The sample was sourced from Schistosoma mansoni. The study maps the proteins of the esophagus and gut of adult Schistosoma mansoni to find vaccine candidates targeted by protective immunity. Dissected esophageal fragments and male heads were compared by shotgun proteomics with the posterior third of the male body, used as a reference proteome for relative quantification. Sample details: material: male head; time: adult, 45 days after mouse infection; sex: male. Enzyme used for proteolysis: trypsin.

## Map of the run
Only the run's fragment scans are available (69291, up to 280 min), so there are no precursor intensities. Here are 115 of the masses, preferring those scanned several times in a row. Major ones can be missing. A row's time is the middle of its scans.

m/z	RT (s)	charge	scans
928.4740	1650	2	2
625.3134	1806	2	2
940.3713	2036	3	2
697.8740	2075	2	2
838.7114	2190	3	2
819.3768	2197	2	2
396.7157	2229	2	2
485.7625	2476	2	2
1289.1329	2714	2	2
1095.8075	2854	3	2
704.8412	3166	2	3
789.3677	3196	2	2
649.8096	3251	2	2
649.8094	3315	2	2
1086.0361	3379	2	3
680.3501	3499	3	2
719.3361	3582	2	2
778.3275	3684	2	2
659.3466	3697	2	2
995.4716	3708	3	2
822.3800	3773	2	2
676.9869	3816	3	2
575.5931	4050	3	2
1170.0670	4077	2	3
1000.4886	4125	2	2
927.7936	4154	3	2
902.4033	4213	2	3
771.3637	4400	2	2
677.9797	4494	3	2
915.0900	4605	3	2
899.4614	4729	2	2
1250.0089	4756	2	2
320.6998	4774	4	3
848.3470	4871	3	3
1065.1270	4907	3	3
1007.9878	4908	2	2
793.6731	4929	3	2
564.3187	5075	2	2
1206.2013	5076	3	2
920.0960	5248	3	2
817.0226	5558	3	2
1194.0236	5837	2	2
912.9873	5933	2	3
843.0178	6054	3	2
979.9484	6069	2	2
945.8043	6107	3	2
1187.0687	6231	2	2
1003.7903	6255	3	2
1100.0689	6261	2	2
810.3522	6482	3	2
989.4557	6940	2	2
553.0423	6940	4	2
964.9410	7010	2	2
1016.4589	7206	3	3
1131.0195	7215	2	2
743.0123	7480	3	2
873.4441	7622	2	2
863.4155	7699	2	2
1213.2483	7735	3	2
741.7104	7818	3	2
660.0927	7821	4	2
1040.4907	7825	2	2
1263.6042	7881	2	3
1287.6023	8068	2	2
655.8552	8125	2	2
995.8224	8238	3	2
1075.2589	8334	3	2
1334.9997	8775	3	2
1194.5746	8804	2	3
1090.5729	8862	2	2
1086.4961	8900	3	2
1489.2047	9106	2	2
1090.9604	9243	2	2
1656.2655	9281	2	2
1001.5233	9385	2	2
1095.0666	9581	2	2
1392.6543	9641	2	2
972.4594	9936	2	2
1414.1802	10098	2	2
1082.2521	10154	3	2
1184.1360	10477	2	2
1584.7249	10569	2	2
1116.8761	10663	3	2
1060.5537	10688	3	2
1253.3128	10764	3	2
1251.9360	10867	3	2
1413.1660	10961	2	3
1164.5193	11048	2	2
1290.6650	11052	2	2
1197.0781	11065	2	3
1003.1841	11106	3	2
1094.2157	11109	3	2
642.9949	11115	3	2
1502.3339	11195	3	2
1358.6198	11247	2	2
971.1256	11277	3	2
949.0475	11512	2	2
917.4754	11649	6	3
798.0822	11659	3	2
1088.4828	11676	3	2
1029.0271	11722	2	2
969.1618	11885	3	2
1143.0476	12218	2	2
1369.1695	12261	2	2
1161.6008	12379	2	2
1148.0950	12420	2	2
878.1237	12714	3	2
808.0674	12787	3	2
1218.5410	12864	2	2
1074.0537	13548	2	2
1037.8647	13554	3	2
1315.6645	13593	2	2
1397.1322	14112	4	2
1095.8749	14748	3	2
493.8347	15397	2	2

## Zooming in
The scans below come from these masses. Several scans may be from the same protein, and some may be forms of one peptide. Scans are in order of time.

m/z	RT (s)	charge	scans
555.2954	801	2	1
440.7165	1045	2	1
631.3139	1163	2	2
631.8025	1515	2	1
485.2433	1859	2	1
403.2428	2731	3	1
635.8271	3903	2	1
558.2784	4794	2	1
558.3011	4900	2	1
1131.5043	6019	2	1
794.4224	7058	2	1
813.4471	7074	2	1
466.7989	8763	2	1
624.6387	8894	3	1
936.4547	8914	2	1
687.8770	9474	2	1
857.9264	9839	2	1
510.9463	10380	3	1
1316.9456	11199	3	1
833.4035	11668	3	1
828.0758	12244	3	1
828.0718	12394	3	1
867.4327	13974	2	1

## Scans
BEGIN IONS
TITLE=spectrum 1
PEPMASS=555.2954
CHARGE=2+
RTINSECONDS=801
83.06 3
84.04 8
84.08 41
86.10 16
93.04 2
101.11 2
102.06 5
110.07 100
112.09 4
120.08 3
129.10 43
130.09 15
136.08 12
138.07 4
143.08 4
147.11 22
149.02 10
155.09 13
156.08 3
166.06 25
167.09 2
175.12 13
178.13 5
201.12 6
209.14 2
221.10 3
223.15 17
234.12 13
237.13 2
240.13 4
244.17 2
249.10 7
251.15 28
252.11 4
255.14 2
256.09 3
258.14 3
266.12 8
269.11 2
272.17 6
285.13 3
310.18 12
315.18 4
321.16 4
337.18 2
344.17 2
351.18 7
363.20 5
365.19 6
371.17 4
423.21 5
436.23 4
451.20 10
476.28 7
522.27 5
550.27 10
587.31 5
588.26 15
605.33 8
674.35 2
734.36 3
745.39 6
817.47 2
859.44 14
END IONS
Top candidate: IHNAAGHVYK
Reliability: 0.99
Ion assignments: 147.11 = y1, 310.18 = y2, 674.35 = y6, 745.39 = y7, 859.44 = y8, 251.15 = b2, 365.19 = b3, 436.23 = b4, 351.18 = b7++, 129.10 = y1-H2O, 130.09 = y1-NH3, 223.15 = a2, 143.08 = int. AA, 209.14 = int. HV-CO, 237.13 = int. HV, 252.11 = int. HN, 266.12 = int. AGH, 84.08 = K-NH3 immonium, 86.10 = L/I immonium, 101.11 = K immonium, 110.07 = H immonium, 136.08 = Y immonium

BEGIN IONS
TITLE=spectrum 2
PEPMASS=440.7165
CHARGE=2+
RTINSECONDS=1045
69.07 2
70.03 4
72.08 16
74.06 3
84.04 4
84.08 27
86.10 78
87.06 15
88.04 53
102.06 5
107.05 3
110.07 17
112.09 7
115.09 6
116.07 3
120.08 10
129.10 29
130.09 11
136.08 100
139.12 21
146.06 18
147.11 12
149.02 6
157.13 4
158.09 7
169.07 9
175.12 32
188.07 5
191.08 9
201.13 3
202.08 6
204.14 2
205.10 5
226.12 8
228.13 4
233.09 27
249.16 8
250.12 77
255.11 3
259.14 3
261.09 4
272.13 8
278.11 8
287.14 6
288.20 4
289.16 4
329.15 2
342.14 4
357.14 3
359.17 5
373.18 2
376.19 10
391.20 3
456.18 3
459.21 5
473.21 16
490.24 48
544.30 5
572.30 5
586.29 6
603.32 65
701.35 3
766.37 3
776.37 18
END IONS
Top candidate: NYLNSNR
Reliability: 0.99
Ion assignments: 175.12 = y1, 289.16 = y2, 376.19 = y3, 490.24 = y4, 603.32 = y5, 278.11 = b2, 391.20 = b3, 158.09 = y1-NH3, 272.13 = y2-NH3, 359.17 = y3-NH3, 473.21 = y4-NH3, 586.29 = y5-NH3, 261.09 = b2-NH3, 373.18 = b3-H2O, 87.06 = a1, 250.12 = a2, 202.08 = int. NS, 228.13 = int. LN, 86.10 = L/I immonium, 112.09 = R-NH3 immonium, 136.08 = Y immonium

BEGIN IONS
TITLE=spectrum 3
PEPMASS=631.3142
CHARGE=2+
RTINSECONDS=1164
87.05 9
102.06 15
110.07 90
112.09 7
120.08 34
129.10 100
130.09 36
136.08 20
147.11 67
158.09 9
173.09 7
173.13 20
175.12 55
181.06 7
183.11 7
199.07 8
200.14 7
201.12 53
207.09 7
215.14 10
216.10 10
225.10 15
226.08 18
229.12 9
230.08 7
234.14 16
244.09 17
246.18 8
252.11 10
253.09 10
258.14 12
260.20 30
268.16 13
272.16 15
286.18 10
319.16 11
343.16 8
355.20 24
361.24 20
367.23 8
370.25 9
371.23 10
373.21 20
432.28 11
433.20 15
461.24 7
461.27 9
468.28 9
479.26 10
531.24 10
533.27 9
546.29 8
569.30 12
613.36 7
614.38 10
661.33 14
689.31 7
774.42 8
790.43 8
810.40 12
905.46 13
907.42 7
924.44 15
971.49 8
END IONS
Top candidate: LSHNTYLNGDK
Reliability: 0.99
Ion assignments: 147.11 = y1, 319.16 = y3, 433.20 = y4, 546.29 = y5, 810.40 = y7, 924.44 = y8, 201.12 = b2, 129.10 = y1-H2O, 130.09 = y1-NH3, 183.11 = b2-H2O, 173.13 = a2, 87.05 = N immonium, 110.07 = H immonium, 136.08 = Y immonium

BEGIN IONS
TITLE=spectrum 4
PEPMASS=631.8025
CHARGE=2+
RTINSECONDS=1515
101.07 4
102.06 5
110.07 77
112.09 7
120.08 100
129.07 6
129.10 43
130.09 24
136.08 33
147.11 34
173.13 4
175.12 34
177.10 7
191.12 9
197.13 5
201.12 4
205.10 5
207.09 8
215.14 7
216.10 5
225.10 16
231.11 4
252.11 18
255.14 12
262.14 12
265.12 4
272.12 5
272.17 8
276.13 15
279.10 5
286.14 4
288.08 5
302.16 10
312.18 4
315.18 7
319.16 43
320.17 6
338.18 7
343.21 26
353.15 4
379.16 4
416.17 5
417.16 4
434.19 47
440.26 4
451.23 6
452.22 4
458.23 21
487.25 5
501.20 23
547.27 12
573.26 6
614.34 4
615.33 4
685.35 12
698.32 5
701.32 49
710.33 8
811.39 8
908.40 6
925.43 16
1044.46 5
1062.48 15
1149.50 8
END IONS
Compared with scan 3, this peptide measures about 0.98 Da heavier. The peaks in common include scan 3's b2, y1 and y3. Shifted by that mass: scan 3's y4 to 434.19, y5 to 547.27, y7 to 811.39, y8 to 925.43.
Top candidate: LSHNTYLN(+0.98)GDK
Reliability: 0.99
Ion assignments: 147.11 = y1, 262.14 = y2, 319.16 = y3, 434.19 = y4, 547.27 = y5, 710.33 = y6, 811.39 = y7, 925.43 = y8, 1062.48 = y9, 201.12 = b2, 338.18 = b3, 452.22 = b4, 129.10 = y1-H2O, 130.09 = y1-NH3, 416.17 = y4-H2O, 417.16 = y4-NH3, 908.40 = y8-NH3, 1044.46 = y9-H2O, 320.17 = b3-H2O, 698.32 = b6-H2O, 173.13 = a2, 207.09 = int. SH-H2O, 216.10 = int. NT, 225.10 = int. SH, 252.11 = int. HN, 265.12 = int. TY, 286.14 = int. LN(+0.98)G, 288.08 = int. N(+0.98)GD, 379.16 = int. NTY, 110.07 = H immonium, 136.08 = Y immonium

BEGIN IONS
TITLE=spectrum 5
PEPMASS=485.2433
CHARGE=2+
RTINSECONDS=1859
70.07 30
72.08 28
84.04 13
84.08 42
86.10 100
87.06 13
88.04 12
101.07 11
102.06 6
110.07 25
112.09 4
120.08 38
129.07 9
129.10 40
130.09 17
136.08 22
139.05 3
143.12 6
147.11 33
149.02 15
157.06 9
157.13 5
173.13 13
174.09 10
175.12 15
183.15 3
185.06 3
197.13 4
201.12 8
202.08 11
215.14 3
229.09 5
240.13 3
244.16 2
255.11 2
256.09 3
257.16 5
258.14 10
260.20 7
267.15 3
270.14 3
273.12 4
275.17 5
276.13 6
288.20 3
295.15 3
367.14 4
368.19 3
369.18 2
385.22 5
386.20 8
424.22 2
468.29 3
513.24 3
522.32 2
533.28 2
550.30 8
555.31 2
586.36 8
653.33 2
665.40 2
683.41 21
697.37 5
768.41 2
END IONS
Top candidate: NSAFFQQK
Reliability: 0.99
Ion assignments: 147.11 = y1, 275.17 = y2, 550.30 = y4, 697.37 = y5, 768.41 = y6, 202.08 = b2, 273.12 = b3, 129.10 = y1-H2O, 130.09 = y1-NH3, 257.16 = y2-H2O, 258.14 = y2-NH3, 385.22 = y3-H2O, 386.20 = y3-NH3, 533.28 = y4-NH3, 185.06 = b2-NH3, 255.11 = b3-H2O, 256.09 = b3-NH3, 87.06 = a1, 174.09 = a2, 84.04 = Q-NH3 immonium, 84.08 = K-NH3 immonium, 101.07 = Q immonium, 120.08 = F immonium

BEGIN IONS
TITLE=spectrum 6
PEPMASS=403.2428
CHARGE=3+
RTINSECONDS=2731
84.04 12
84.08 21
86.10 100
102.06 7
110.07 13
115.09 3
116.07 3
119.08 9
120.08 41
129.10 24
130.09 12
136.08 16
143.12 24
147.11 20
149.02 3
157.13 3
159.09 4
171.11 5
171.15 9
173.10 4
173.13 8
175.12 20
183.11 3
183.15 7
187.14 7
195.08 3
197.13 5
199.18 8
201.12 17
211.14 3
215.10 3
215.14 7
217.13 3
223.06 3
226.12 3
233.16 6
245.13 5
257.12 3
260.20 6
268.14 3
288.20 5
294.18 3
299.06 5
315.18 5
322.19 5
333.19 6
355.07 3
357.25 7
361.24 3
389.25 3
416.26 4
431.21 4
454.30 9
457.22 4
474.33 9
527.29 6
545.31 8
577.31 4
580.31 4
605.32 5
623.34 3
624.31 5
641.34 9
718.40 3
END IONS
Top candidate: QRIENLPPIK
Reliability: 0.99
Ion assignments: 147.11 = y1, 260.20 = y2, 357.25 = y3, 454.30 = y4, 527.29 = b4, 641.34 = b5, 129.10 = y1-H2O, 130.09 = y1-NH3, 268.14 = b2-NH3, 624.31 = b5-NH3, 84.04 = E-H2O immonium, 84.08 = K-NH3 immonium, 86.10 = L/I immonium, 102.06 = E immonium

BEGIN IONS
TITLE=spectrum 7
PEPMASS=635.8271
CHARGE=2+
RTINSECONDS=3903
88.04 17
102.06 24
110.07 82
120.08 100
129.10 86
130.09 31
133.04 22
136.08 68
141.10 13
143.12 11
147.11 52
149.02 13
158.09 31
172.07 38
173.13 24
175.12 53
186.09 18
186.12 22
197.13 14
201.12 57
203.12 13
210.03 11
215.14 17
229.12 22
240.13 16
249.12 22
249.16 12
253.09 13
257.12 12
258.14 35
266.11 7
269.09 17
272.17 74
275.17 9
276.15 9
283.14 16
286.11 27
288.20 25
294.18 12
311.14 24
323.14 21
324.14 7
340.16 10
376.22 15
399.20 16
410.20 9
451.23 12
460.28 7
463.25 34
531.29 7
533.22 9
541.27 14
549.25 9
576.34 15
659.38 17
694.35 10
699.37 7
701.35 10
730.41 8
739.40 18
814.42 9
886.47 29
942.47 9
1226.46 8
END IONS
Top candidate: GNNVFYISTQK
Reliability: 0.99
Ion assignments: 147.11 = y1, 275.17 = y2, 376.22 = y3, 463.25 = y4, 739.40 = y6, 886.47 = y7, 172.07 = b2, 286.11 = b3, 129.10 = y1-H2O, 130.09 = y1-NH3, 258.14 = y2-NH3, 269.09 = b3-NH3, 120.08 = F immonium, 136.08 = Y immonium

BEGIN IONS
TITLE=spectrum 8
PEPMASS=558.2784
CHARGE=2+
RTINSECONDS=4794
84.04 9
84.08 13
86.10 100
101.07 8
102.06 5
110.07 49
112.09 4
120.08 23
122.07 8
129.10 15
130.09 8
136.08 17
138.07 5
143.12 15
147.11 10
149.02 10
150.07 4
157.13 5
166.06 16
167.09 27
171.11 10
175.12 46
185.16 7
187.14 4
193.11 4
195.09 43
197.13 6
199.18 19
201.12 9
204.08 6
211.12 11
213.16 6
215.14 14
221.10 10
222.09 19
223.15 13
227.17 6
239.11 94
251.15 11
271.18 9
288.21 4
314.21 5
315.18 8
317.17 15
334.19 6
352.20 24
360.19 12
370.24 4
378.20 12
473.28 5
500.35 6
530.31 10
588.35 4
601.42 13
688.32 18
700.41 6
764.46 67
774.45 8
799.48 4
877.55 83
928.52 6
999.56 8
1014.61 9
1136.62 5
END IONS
Top candidate: GIAWPSDVDR
Reliability: 0.90
Ion assignments: 175.12 = y1, 688.32 = y6, 171.11 = b2, 143.12 = a2, 86.10 = L/I immonium, 112.09 = R-NH3 immonium
Looks chimeric with: THLYTLVLR (2+), giving 239.11 = b2, 288.21 = y2, 352.20 = b3, 500.35 = y4, 764.46 = y6, 877.55 = y7, 1014.61 = y8

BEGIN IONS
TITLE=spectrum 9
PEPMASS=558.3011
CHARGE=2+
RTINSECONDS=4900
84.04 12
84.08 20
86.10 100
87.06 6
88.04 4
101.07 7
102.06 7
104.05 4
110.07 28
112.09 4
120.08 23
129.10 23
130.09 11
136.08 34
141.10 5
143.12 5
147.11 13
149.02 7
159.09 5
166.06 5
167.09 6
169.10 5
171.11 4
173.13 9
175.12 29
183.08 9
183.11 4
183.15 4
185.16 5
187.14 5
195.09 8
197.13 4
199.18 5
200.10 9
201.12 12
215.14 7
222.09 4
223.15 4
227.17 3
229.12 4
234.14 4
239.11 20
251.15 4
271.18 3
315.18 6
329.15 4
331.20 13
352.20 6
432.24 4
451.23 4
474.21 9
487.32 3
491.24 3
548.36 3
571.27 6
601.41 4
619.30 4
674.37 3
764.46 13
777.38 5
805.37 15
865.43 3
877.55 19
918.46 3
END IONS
Top candidate: (+42.01)-SAQLLETPSK
Reliability: 0.99
Ion assignments: 147.11 = y1, 234.14 = y2, 331.20 = y3, 432.24 = y4, 674.37 = y6, 329.15 = b3, 129.10 = y1-H2O, 130.09 = y1-NH3, 183.08 = b2-H2O, 865.43 = b8-NH3, 102.06 = a1, 84.04 = E-H2O immonium, 84.08 = K-NH3 immonium, 86.10 = L/I immonium, 101.07 = Q immonium

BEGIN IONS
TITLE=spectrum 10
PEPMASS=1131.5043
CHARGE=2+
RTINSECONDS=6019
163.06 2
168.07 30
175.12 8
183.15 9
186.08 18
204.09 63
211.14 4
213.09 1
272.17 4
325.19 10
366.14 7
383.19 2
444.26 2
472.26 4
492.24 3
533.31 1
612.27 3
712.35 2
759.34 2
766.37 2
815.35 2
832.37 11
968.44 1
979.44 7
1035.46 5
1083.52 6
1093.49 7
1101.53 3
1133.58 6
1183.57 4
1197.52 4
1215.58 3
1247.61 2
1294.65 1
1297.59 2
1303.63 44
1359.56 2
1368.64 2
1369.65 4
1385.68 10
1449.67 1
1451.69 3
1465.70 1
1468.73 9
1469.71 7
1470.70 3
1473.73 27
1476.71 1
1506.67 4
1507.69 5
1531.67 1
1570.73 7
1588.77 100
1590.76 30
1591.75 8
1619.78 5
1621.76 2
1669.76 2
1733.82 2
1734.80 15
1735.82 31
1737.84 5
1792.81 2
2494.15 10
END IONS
Top candidate: DPINQYNYQSASTFEQDNK
Reliability: 0.50
Ion assignments: 968.44 = y8, 1531.67 = y13, 213.09 = b2

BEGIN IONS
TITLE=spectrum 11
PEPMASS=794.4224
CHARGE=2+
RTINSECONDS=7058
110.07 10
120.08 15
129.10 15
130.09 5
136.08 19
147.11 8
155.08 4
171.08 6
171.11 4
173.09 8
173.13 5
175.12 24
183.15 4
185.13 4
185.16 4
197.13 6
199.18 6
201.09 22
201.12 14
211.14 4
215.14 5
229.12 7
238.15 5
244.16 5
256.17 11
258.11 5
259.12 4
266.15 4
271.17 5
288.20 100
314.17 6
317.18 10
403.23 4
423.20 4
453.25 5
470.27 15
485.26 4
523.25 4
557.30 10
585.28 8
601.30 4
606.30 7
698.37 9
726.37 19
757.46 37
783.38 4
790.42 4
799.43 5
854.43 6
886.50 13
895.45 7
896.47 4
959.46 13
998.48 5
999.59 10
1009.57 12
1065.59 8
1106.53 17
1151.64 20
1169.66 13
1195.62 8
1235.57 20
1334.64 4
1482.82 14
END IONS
Top candidate: AEISM(+57.02)LEGAILDIR
Reliability: 0.75
Ion assignments: 175.12 = y1, 288.20 = y2, 403.23 = y3, 757.46 = y7, 886.50 = y8, 999.59 = y9, 201.09 = b2, 314.17 = b3, 271.17 = y2-NH3, 173.09 = a2, 258.11 = int. EGA

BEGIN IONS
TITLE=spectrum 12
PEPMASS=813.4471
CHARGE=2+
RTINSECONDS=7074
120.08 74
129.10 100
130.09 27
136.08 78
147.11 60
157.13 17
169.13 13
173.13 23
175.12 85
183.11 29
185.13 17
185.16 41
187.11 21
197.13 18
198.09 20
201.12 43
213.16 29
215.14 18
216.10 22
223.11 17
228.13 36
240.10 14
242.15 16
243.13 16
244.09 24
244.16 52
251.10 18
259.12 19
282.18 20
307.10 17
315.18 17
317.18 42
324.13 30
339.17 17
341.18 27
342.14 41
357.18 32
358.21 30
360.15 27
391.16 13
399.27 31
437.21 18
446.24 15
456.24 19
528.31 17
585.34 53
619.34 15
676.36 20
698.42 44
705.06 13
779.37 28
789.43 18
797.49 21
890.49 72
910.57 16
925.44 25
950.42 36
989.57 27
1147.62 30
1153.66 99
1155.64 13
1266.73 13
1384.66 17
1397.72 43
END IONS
Top candidate: GSGSAIGGELVLGGLNPK
Reliability: 0.99
Ion assignments: 147.11 = y1, 244.16 = y2, 358.21 = y3, 528.31 = y5, 585.34 = y6, 698.42 = y7, 797.49 = y8, 910.57 = y9, 1153.66 = y12, 1266.73 = y13, 360.15 = b5, 129.10 = y1-H2O, 130.09 = y1-NH3, 341.18 = y3-NH3, 342.14 = b5-H2O, 198.09 = int. GSA-H2O, 216.10 = int. GSA, 228.13 = int. IGG, 242.15 = int. AIG, 244.09 = int. GGE, 357.18 = int. IGGE

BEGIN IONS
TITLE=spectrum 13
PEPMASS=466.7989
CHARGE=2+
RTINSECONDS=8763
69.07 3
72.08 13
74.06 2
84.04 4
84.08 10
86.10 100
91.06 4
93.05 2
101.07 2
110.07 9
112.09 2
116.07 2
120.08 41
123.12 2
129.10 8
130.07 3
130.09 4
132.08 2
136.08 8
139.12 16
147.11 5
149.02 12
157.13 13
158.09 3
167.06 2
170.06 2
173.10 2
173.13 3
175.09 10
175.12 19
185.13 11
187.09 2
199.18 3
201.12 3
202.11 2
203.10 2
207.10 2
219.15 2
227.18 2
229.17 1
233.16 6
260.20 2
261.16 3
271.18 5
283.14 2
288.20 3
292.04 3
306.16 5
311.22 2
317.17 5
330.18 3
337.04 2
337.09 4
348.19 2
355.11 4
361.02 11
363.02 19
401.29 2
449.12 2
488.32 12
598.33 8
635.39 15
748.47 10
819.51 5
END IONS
Top candidate: LAIFSLLR
Reliability: 0.99
Ion assignments: 175.12 = y1, 288.20 = y2, 401.29 = y3, 488.32 = y4, 635.39 = y5, 748.47 = y6, 819.51 = y7, 185.13 = b2, 158.09 = y1-NH3, 271.18 = y2-NH3, 157.13 = a2, 173.13 = int. SL-CO, 199.18 = int. LL-CO, 201.12 = int. SL, 227.18 = int. LL, 233.16 = int. IF-CO, 261.16 = int. IF, 330.18 = int. IFS-H2O, 348.19 = int. IFS, 86.10 = L/I immonium, 112.09 = R-NH3 immonium, 120.08 = F immonium

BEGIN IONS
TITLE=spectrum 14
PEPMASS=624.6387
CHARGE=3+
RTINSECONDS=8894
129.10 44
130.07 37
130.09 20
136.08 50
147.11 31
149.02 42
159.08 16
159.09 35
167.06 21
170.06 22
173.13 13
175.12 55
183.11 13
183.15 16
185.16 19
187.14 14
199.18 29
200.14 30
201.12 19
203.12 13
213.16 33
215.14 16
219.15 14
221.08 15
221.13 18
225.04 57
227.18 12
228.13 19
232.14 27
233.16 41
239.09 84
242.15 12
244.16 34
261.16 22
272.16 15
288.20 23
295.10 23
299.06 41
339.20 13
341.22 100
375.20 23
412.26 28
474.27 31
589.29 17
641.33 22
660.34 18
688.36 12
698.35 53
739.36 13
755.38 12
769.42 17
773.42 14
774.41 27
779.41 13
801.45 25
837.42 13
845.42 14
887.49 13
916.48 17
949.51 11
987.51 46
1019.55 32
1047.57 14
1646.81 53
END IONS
Top candidate: WPLQGWSATFGGGDAPPK
Reliability: 0.90
Ion assignments: 147.11 = y1, 244.16 = y2, 341.22 = y3, 412.26 = y4, 641.33 = y7, 698.35 = y8, 845.42 = y9, 129.10 = y1-H2O, 130.09 = y1-NH3, 837.42 = b7-H2O, 339.20 = int. PLQ, 159.09 = W immonium

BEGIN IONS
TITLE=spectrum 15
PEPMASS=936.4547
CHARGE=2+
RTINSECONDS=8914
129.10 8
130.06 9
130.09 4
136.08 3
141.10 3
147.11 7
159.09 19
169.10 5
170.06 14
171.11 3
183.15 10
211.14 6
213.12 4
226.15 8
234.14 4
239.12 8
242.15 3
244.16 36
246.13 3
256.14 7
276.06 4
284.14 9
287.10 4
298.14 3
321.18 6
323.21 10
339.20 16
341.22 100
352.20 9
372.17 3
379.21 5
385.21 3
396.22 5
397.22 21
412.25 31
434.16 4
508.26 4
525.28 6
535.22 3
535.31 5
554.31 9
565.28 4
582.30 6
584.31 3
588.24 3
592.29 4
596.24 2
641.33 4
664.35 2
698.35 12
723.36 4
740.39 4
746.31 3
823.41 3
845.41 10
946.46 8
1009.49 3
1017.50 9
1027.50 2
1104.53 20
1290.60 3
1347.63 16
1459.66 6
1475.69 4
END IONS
Same neutral mass as scan 14, at another charge and at about the same time. Recurring here: scan 14's y1, y2, y3, y4, y8 and y9.
Top candidate: WPLQGWSATFGGGDAPPK
Reliability: 0.99
Ion assignments: 147.11 = y1, 244.16 = y2, 341.22 = y3, 412.25 = y4, 584.31 = y6, 698.35 = y8, 845.41 = y9, 946.46 = y10, 1017.50 = y11, 1104.53 = y12, 1290.60 = y13, 1347.63 = y14, 1475.69 = y15, 284.14 = b2, 397.22 = b3, 525.28 = b4, 582.30 = b5, 1027.50 = b9, 129.10 = y1-H2O, 130.09 = y1-NH3, 226.15 = y2-H2O, 323.21 = y3-H2O, 379.21 = b3-H2O, 508.26 = b4-NH3, 565.28 = b5-NH3, 1009.49 = b9-H2O, 256.14 = a2, 554.31 = a5, 141.10 = int. AP-CO, 169.10 = int. AP, 183.15 = int. PL-CO, 211.14 = int. PL, 242.15 = int. LQ, 287.10 = int. GGGD, 339.20 = int. PLQ, 372.17 = int. QGW, 396.22 = int. PLQG, 159.09 = W immonium

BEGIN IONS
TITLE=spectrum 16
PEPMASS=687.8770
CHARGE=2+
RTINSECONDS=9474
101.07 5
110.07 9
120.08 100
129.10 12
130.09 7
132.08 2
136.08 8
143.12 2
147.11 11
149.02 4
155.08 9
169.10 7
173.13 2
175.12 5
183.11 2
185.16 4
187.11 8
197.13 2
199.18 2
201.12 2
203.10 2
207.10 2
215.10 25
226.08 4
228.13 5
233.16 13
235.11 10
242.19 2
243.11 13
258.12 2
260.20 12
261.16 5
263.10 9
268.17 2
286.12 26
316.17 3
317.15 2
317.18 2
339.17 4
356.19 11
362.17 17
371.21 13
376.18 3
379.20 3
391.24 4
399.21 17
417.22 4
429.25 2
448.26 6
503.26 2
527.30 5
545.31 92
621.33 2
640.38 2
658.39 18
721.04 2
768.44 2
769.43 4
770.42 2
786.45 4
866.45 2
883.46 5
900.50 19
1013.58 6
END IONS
Top candidate: VDFLNQLPGMLK
Reliability: 0.99
Ion assignments: 147.11 = y1, 260.20 = y2, 391.24 = y3, 448.26 = y4, 545.31 = y5, 658.39 = y6, 786.45 = y7, 900.50 = y8, 1013.58 = y9, 215.10 = b2, 362.17 = b3, 129.10 = y1-H2O, 130.09 = y1-NH3, 242.19 = y2-H2O, 769.43 = y7-NH3, 883.46 = y8-NH3, 187.11 = a2, 155.08 = int. PG, 228.13 = int. LN, 233.16 = int. FL-CO, 235.11 = int. DF-CO, 243.11 = int. NQ, 261.16 = int. FL, 263.10 = int. DF, 268.17 = int. LPG, 286.12 = int. PGM, 356.19 = int. LNQ, 376.18 = int. DFL, 399.21 = int. LPGM, 503.26 = int. FLNQ, 101.07 = Q immonium, 120.08 = F immonium

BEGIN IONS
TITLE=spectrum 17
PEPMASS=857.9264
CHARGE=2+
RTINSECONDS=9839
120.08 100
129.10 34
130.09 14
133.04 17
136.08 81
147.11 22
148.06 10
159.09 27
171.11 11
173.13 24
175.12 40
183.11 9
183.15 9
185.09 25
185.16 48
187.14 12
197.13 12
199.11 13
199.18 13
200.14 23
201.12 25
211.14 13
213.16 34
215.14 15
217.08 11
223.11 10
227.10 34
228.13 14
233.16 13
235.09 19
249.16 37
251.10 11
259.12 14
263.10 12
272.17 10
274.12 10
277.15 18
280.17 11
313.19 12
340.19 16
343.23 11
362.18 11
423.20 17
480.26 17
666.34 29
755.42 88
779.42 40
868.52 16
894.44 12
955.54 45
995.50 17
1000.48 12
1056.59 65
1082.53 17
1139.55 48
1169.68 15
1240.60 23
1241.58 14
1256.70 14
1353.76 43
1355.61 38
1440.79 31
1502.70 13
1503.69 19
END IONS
Top candidate: VLFDTGSIDTWFASR
Reliability: 0.99
Ion assignments: 175.12 = y1, 480.26 = y4, 666.34 = y5, 995.50 = y8, 1082.53 = y9, 1139.55 = y10, 1240.60 = y11, 1355.61 = y12, 1502.70 = y13, 213.16 = b2, 185.16 = a2, 120.08 = F immonium, 159.09 = W immonium

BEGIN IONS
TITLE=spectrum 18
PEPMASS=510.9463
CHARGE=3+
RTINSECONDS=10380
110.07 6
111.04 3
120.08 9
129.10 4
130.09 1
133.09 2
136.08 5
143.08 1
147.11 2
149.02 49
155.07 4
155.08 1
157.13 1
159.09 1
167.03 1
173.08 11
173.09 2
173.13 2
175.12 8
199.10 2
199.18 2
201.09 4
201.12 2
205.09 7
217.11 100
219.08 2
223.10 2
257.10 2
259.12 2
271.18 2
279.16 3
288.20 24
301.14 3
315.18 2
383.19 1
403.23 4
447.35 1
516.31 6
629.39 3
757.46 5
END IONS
Top candidate: AEISMLEGAILDIR
Reliability: 0.99
Ion assignments: 175.12 = y1, 288.20 = y2, 403.23 = y3, 516.31 = y4, 629.39 = y5, 757.46 = y7, 201.09 = b2, 271.18 = y2-NH3, 383.19 = b4-H2O, 173.09 = a2

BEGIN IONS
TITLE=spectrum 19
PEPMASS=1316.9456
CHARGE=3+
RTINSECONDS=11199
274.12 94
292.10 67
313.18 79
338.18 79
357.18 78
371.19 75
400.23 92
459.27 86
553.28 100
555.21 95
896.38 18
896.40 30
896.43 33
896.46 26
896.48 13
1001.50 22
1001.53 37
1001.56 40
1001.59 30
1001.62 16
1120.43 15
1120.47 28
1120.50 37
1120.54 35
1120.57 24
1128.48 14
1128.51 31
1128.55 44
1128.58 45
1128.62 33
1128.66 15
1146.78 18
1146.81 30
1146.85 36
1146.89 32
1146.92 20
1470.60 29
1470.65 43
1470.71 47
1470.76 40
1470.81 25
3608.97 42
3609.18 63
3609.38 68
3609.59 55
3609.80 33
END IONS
Top candidate: none found

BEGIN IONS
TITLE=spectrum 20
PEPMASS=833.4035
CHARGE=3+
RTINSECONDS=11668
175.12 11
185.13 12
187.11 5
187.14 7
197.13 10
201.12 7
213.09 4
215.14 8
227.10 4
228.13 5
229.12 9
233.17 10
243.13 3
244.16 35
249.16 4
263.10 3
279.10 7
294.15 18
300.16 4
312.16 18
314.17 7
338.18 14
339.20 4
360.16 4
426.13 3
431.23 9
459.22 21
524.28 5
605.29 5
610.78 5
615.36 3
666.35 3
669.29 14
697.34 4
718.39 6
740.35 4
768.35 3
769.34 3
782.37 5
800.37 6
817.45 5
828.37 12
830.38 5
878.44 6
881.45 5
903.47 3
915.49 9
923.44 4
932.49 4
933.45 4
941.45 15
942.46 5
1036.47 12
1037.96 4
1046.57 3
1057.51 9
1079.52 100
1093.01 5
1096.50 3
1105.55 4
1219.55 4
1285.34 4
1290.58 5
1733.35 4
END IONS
Top candidate: VTHPDFMLYDALDVVLYM(+15.99)DPK
Reliability: 0.99
Ion assignments: 244.16 = y2, 669.29 = y5, 782.37 = y6, 881.45 = y7, 201.12 = b2, 338.18 = b3, 697.34 = b6, 828.37 = b7, 941.45 = b8, 1219.55 = b10, 1290.58 = b11, 817.45 = y7-CH4SO, 923.44 = b8-H2O, 800.37 = b14-H2O++, 300.16 = int. DAL, 314.17 = int. DVV, 360.16 = int. PDF

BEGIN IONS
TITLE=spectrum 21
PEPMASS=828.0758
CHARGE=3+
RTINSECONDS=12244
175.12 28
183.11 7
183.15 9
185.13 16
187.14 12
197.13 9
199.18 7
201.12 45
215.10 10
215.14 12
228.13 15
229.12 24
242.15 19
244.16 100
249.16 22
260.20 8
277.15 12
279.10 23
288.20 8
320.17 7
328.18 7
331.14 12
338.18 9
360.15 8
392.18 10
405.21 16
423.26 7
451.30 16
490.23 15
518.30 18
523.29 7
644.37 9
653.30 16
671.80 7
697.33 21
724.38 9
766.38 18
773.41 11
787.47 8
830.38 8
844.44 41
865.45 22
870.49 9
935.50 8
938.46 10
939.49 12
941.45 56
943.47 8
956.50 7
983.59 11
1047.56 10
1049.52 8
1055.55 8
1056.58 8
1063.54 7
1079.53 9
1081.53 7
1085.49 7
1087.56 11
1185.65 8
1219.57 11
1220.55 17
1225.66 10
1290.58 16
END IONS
Against scan 20, the neutral mass is about 15.98 Da lighter. Recurring here: scan 20's b2, b3, b6, b8, b11 and y2. Moved by the same mass: that scan's y5 to 653.30, y6 to 766.38, y7 to 865.45.
Top candidate: VTHPDFMLYDALDVVLYMDPK
Reliability: 0.99
Ion assignments: 244.16 = y2, 490.23 = y4, 653.30 = y5, 766.38 = y6, 865.45 = y7, 1079.53 = y9, 201.12 = b2, 338.18 = b3, 697.33 = b6, 941.45 = b8, 1290.58 = b11, 183.11 = b2-H2O, 320.17 = b3-H2O, 328.18 = int. LDV, 360.15 = int. PDF, 392.18 = int. LYD

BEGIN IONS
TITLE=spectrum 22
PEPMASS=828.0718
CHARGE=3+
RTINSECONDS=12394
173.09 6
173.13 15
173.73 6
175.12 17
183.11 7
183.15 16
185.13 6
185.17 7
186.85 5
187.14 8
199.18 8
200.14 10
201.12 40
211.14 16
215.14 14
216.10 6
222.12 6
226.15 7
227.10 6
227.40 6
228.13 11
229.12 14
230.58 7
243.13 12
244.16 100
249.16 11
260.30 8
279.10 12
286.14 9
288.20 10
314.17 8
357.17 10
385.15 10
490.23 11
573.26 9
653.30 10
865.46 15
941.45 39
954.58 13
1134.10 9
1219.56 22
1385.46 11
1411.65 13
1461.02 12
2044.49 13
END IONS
Same precursor as scan 21, but 3 min later. Shared peaks include scan 21's b2, b8, y2, y4, y5 and y7.
Top candidate: VTHPDFMLYDALDVVLYMDPK
Reliability: 0.90
Ion assignments: 244.16 = y2, 490.23 = y4, 653.30 = y5, 865.46 = y7, 201.12 = b2, 941.45 = b8, 1219.56 = b10, 226.15 = y2-H2O, 183.11 = b2-H2O, 173.13 = a2, 185.13 = int. AL, 229.12 = int. LD, 279.10 = int. YD, 314.17 = int. DVV

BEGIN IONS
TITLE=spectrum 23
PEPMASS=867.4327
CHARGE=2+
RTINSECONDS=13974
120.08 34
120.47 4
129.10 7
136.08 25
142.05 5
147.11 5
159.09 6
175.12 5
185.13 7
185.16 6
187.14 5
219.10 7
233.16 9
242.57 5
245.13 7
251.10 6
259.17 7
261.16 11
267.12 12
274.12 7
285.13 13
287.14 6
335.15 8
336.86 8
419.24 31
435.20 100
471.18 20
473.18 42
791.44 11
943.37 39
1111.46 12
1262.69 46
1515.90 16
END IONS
Top candidate: unassigned

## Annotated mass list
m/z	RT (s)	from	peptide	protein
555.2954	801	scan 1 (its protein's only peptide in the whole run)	IHNAAGHVYK	Protein arginine N-methyltransferase (A0A3Q0KT70) (rests on one peptide)
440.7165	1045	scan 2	NYLNSNR	Glutathione S-transferase class-mu 26 kDa isozyme (A0A5K4F8U1)
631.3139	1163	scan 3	LSHNTYLNGDK	Glutathione S-transferase class-mu 26 kDa isozyme (A0A5K4F8U1)
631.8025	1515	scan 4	LSHNTYLN(+0.98)GDK	Glutathione S-transferase class-mu 26 kDa isozyme (A0A5K4F8U1)
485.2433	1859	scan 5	NSAFFQQK	Cdc50-related (G4VDJ0)
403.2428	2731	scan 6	QRIENLPPIK	Glutathione S-transferase class-mu 26 kDa isozyme (A0A5K4F8U1)
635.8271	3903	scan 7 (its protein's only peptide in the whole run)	GNNVFYISTQK	U6 snRNA-associated Sm-like protein LSm6 (A0A5K4F7H8) (rests on one peptide)
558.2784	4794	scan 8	GIAWPSDVDR	Cdc50-related (G4VDJ0)
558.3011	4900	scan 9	(+42.01)-SAQLLETPSK	Cdc50-related (G4VDJ0)
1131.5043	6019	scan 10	DPINQYNYQSASTFEQDNK (uncertain)	Putative vesicular acetylcholine transporter (G4VPT0), if the peptide is right
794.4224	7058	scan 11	AEISM(+57.02)LEGAILDIR (uncertain)	Glutathione S-transferase class-mu 26 kDa isozyme (A0A5K4F8U1), if the peptide is right
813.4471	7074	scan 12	GSGSAIGGELVLGGLNPK	Subfamily A1A unassigned peptidase (A01 family) (A0A3Q0KM40)
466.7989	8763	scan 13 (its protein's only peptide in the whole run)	LAIFSLLR	Putative ankyrin repeat and socs box protein 13 (Asb-13) (G4VDZ8) (rests on one peptide)
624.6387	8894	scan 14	WPLQGWSATFGGGDAPPK	Glutathione S-transferase class-mu 26 kDa isozyme (A0A5K4F8U1)
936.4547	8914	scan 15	WPLQGWSATFGGGDAPPK	Glutathione S-transferase class-mu 26 kDa isozyme (A0A5K4F8U1)
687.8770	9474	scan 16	VDFLNQLPGMLK	Glutathione S-transferase class-mu 26 kDa isozyme (A0A5K4F8U1)
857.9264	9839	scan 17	VLFDTGSIDTWFASR	Subfamily A1A unassigned peptidase (A01 family) (A0A3Q0KM40)
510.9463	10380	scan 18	AEISMLEGAILDIR	Glutathione S-transferase class-mu 26 kDa isozyme (A0A5K4F8U1)
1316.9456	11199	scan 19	no label	-
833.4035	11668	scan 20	VTHPDFMLYDALDVVLYM(+15.99)DPK	Glutathione S-transferase class-mu 26 kDa isozyme (A0A5K4F8U1)
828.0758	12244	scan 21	VTHPDFMLYDALDVVLYMDPK	Glutathione S-transferase class-mu 26 kDa isozyme (A0A5K4F8U1)
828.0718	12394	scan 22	VTHPDFMLYDALDVVLYMDPK	Glutathione S-transferase class-mu 26 kDa isozyme (A0A5K4F8U1)
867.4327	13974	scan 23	no label	-

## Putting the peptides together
- Scans 2, 3, 4, 6, 14, 15, 16, 18, 20, 21 and 22: 7 peptides of Glutathione S-transferase class-mu 26 kDa isozyme (A0A5K4F8U1). These scans cover residues 90-103, 120-131, 137-168, 181-197 and 201-218 of its 218 residues. Scan 11 may belong here too.
- Scans 5, 8 and 9: 3 peptides of Cdc50-related (G4VDJ0). These scans cover residues 2-11, 17-24 and 191-200 of its 347 residues.
- Scans 12 and 17: 2 peptides of Subfamily A1A unassigned peptidase (A01 family) (A0A3Q0KM40). These scans cover residues 38-52 and 169-186 of its 340 residues.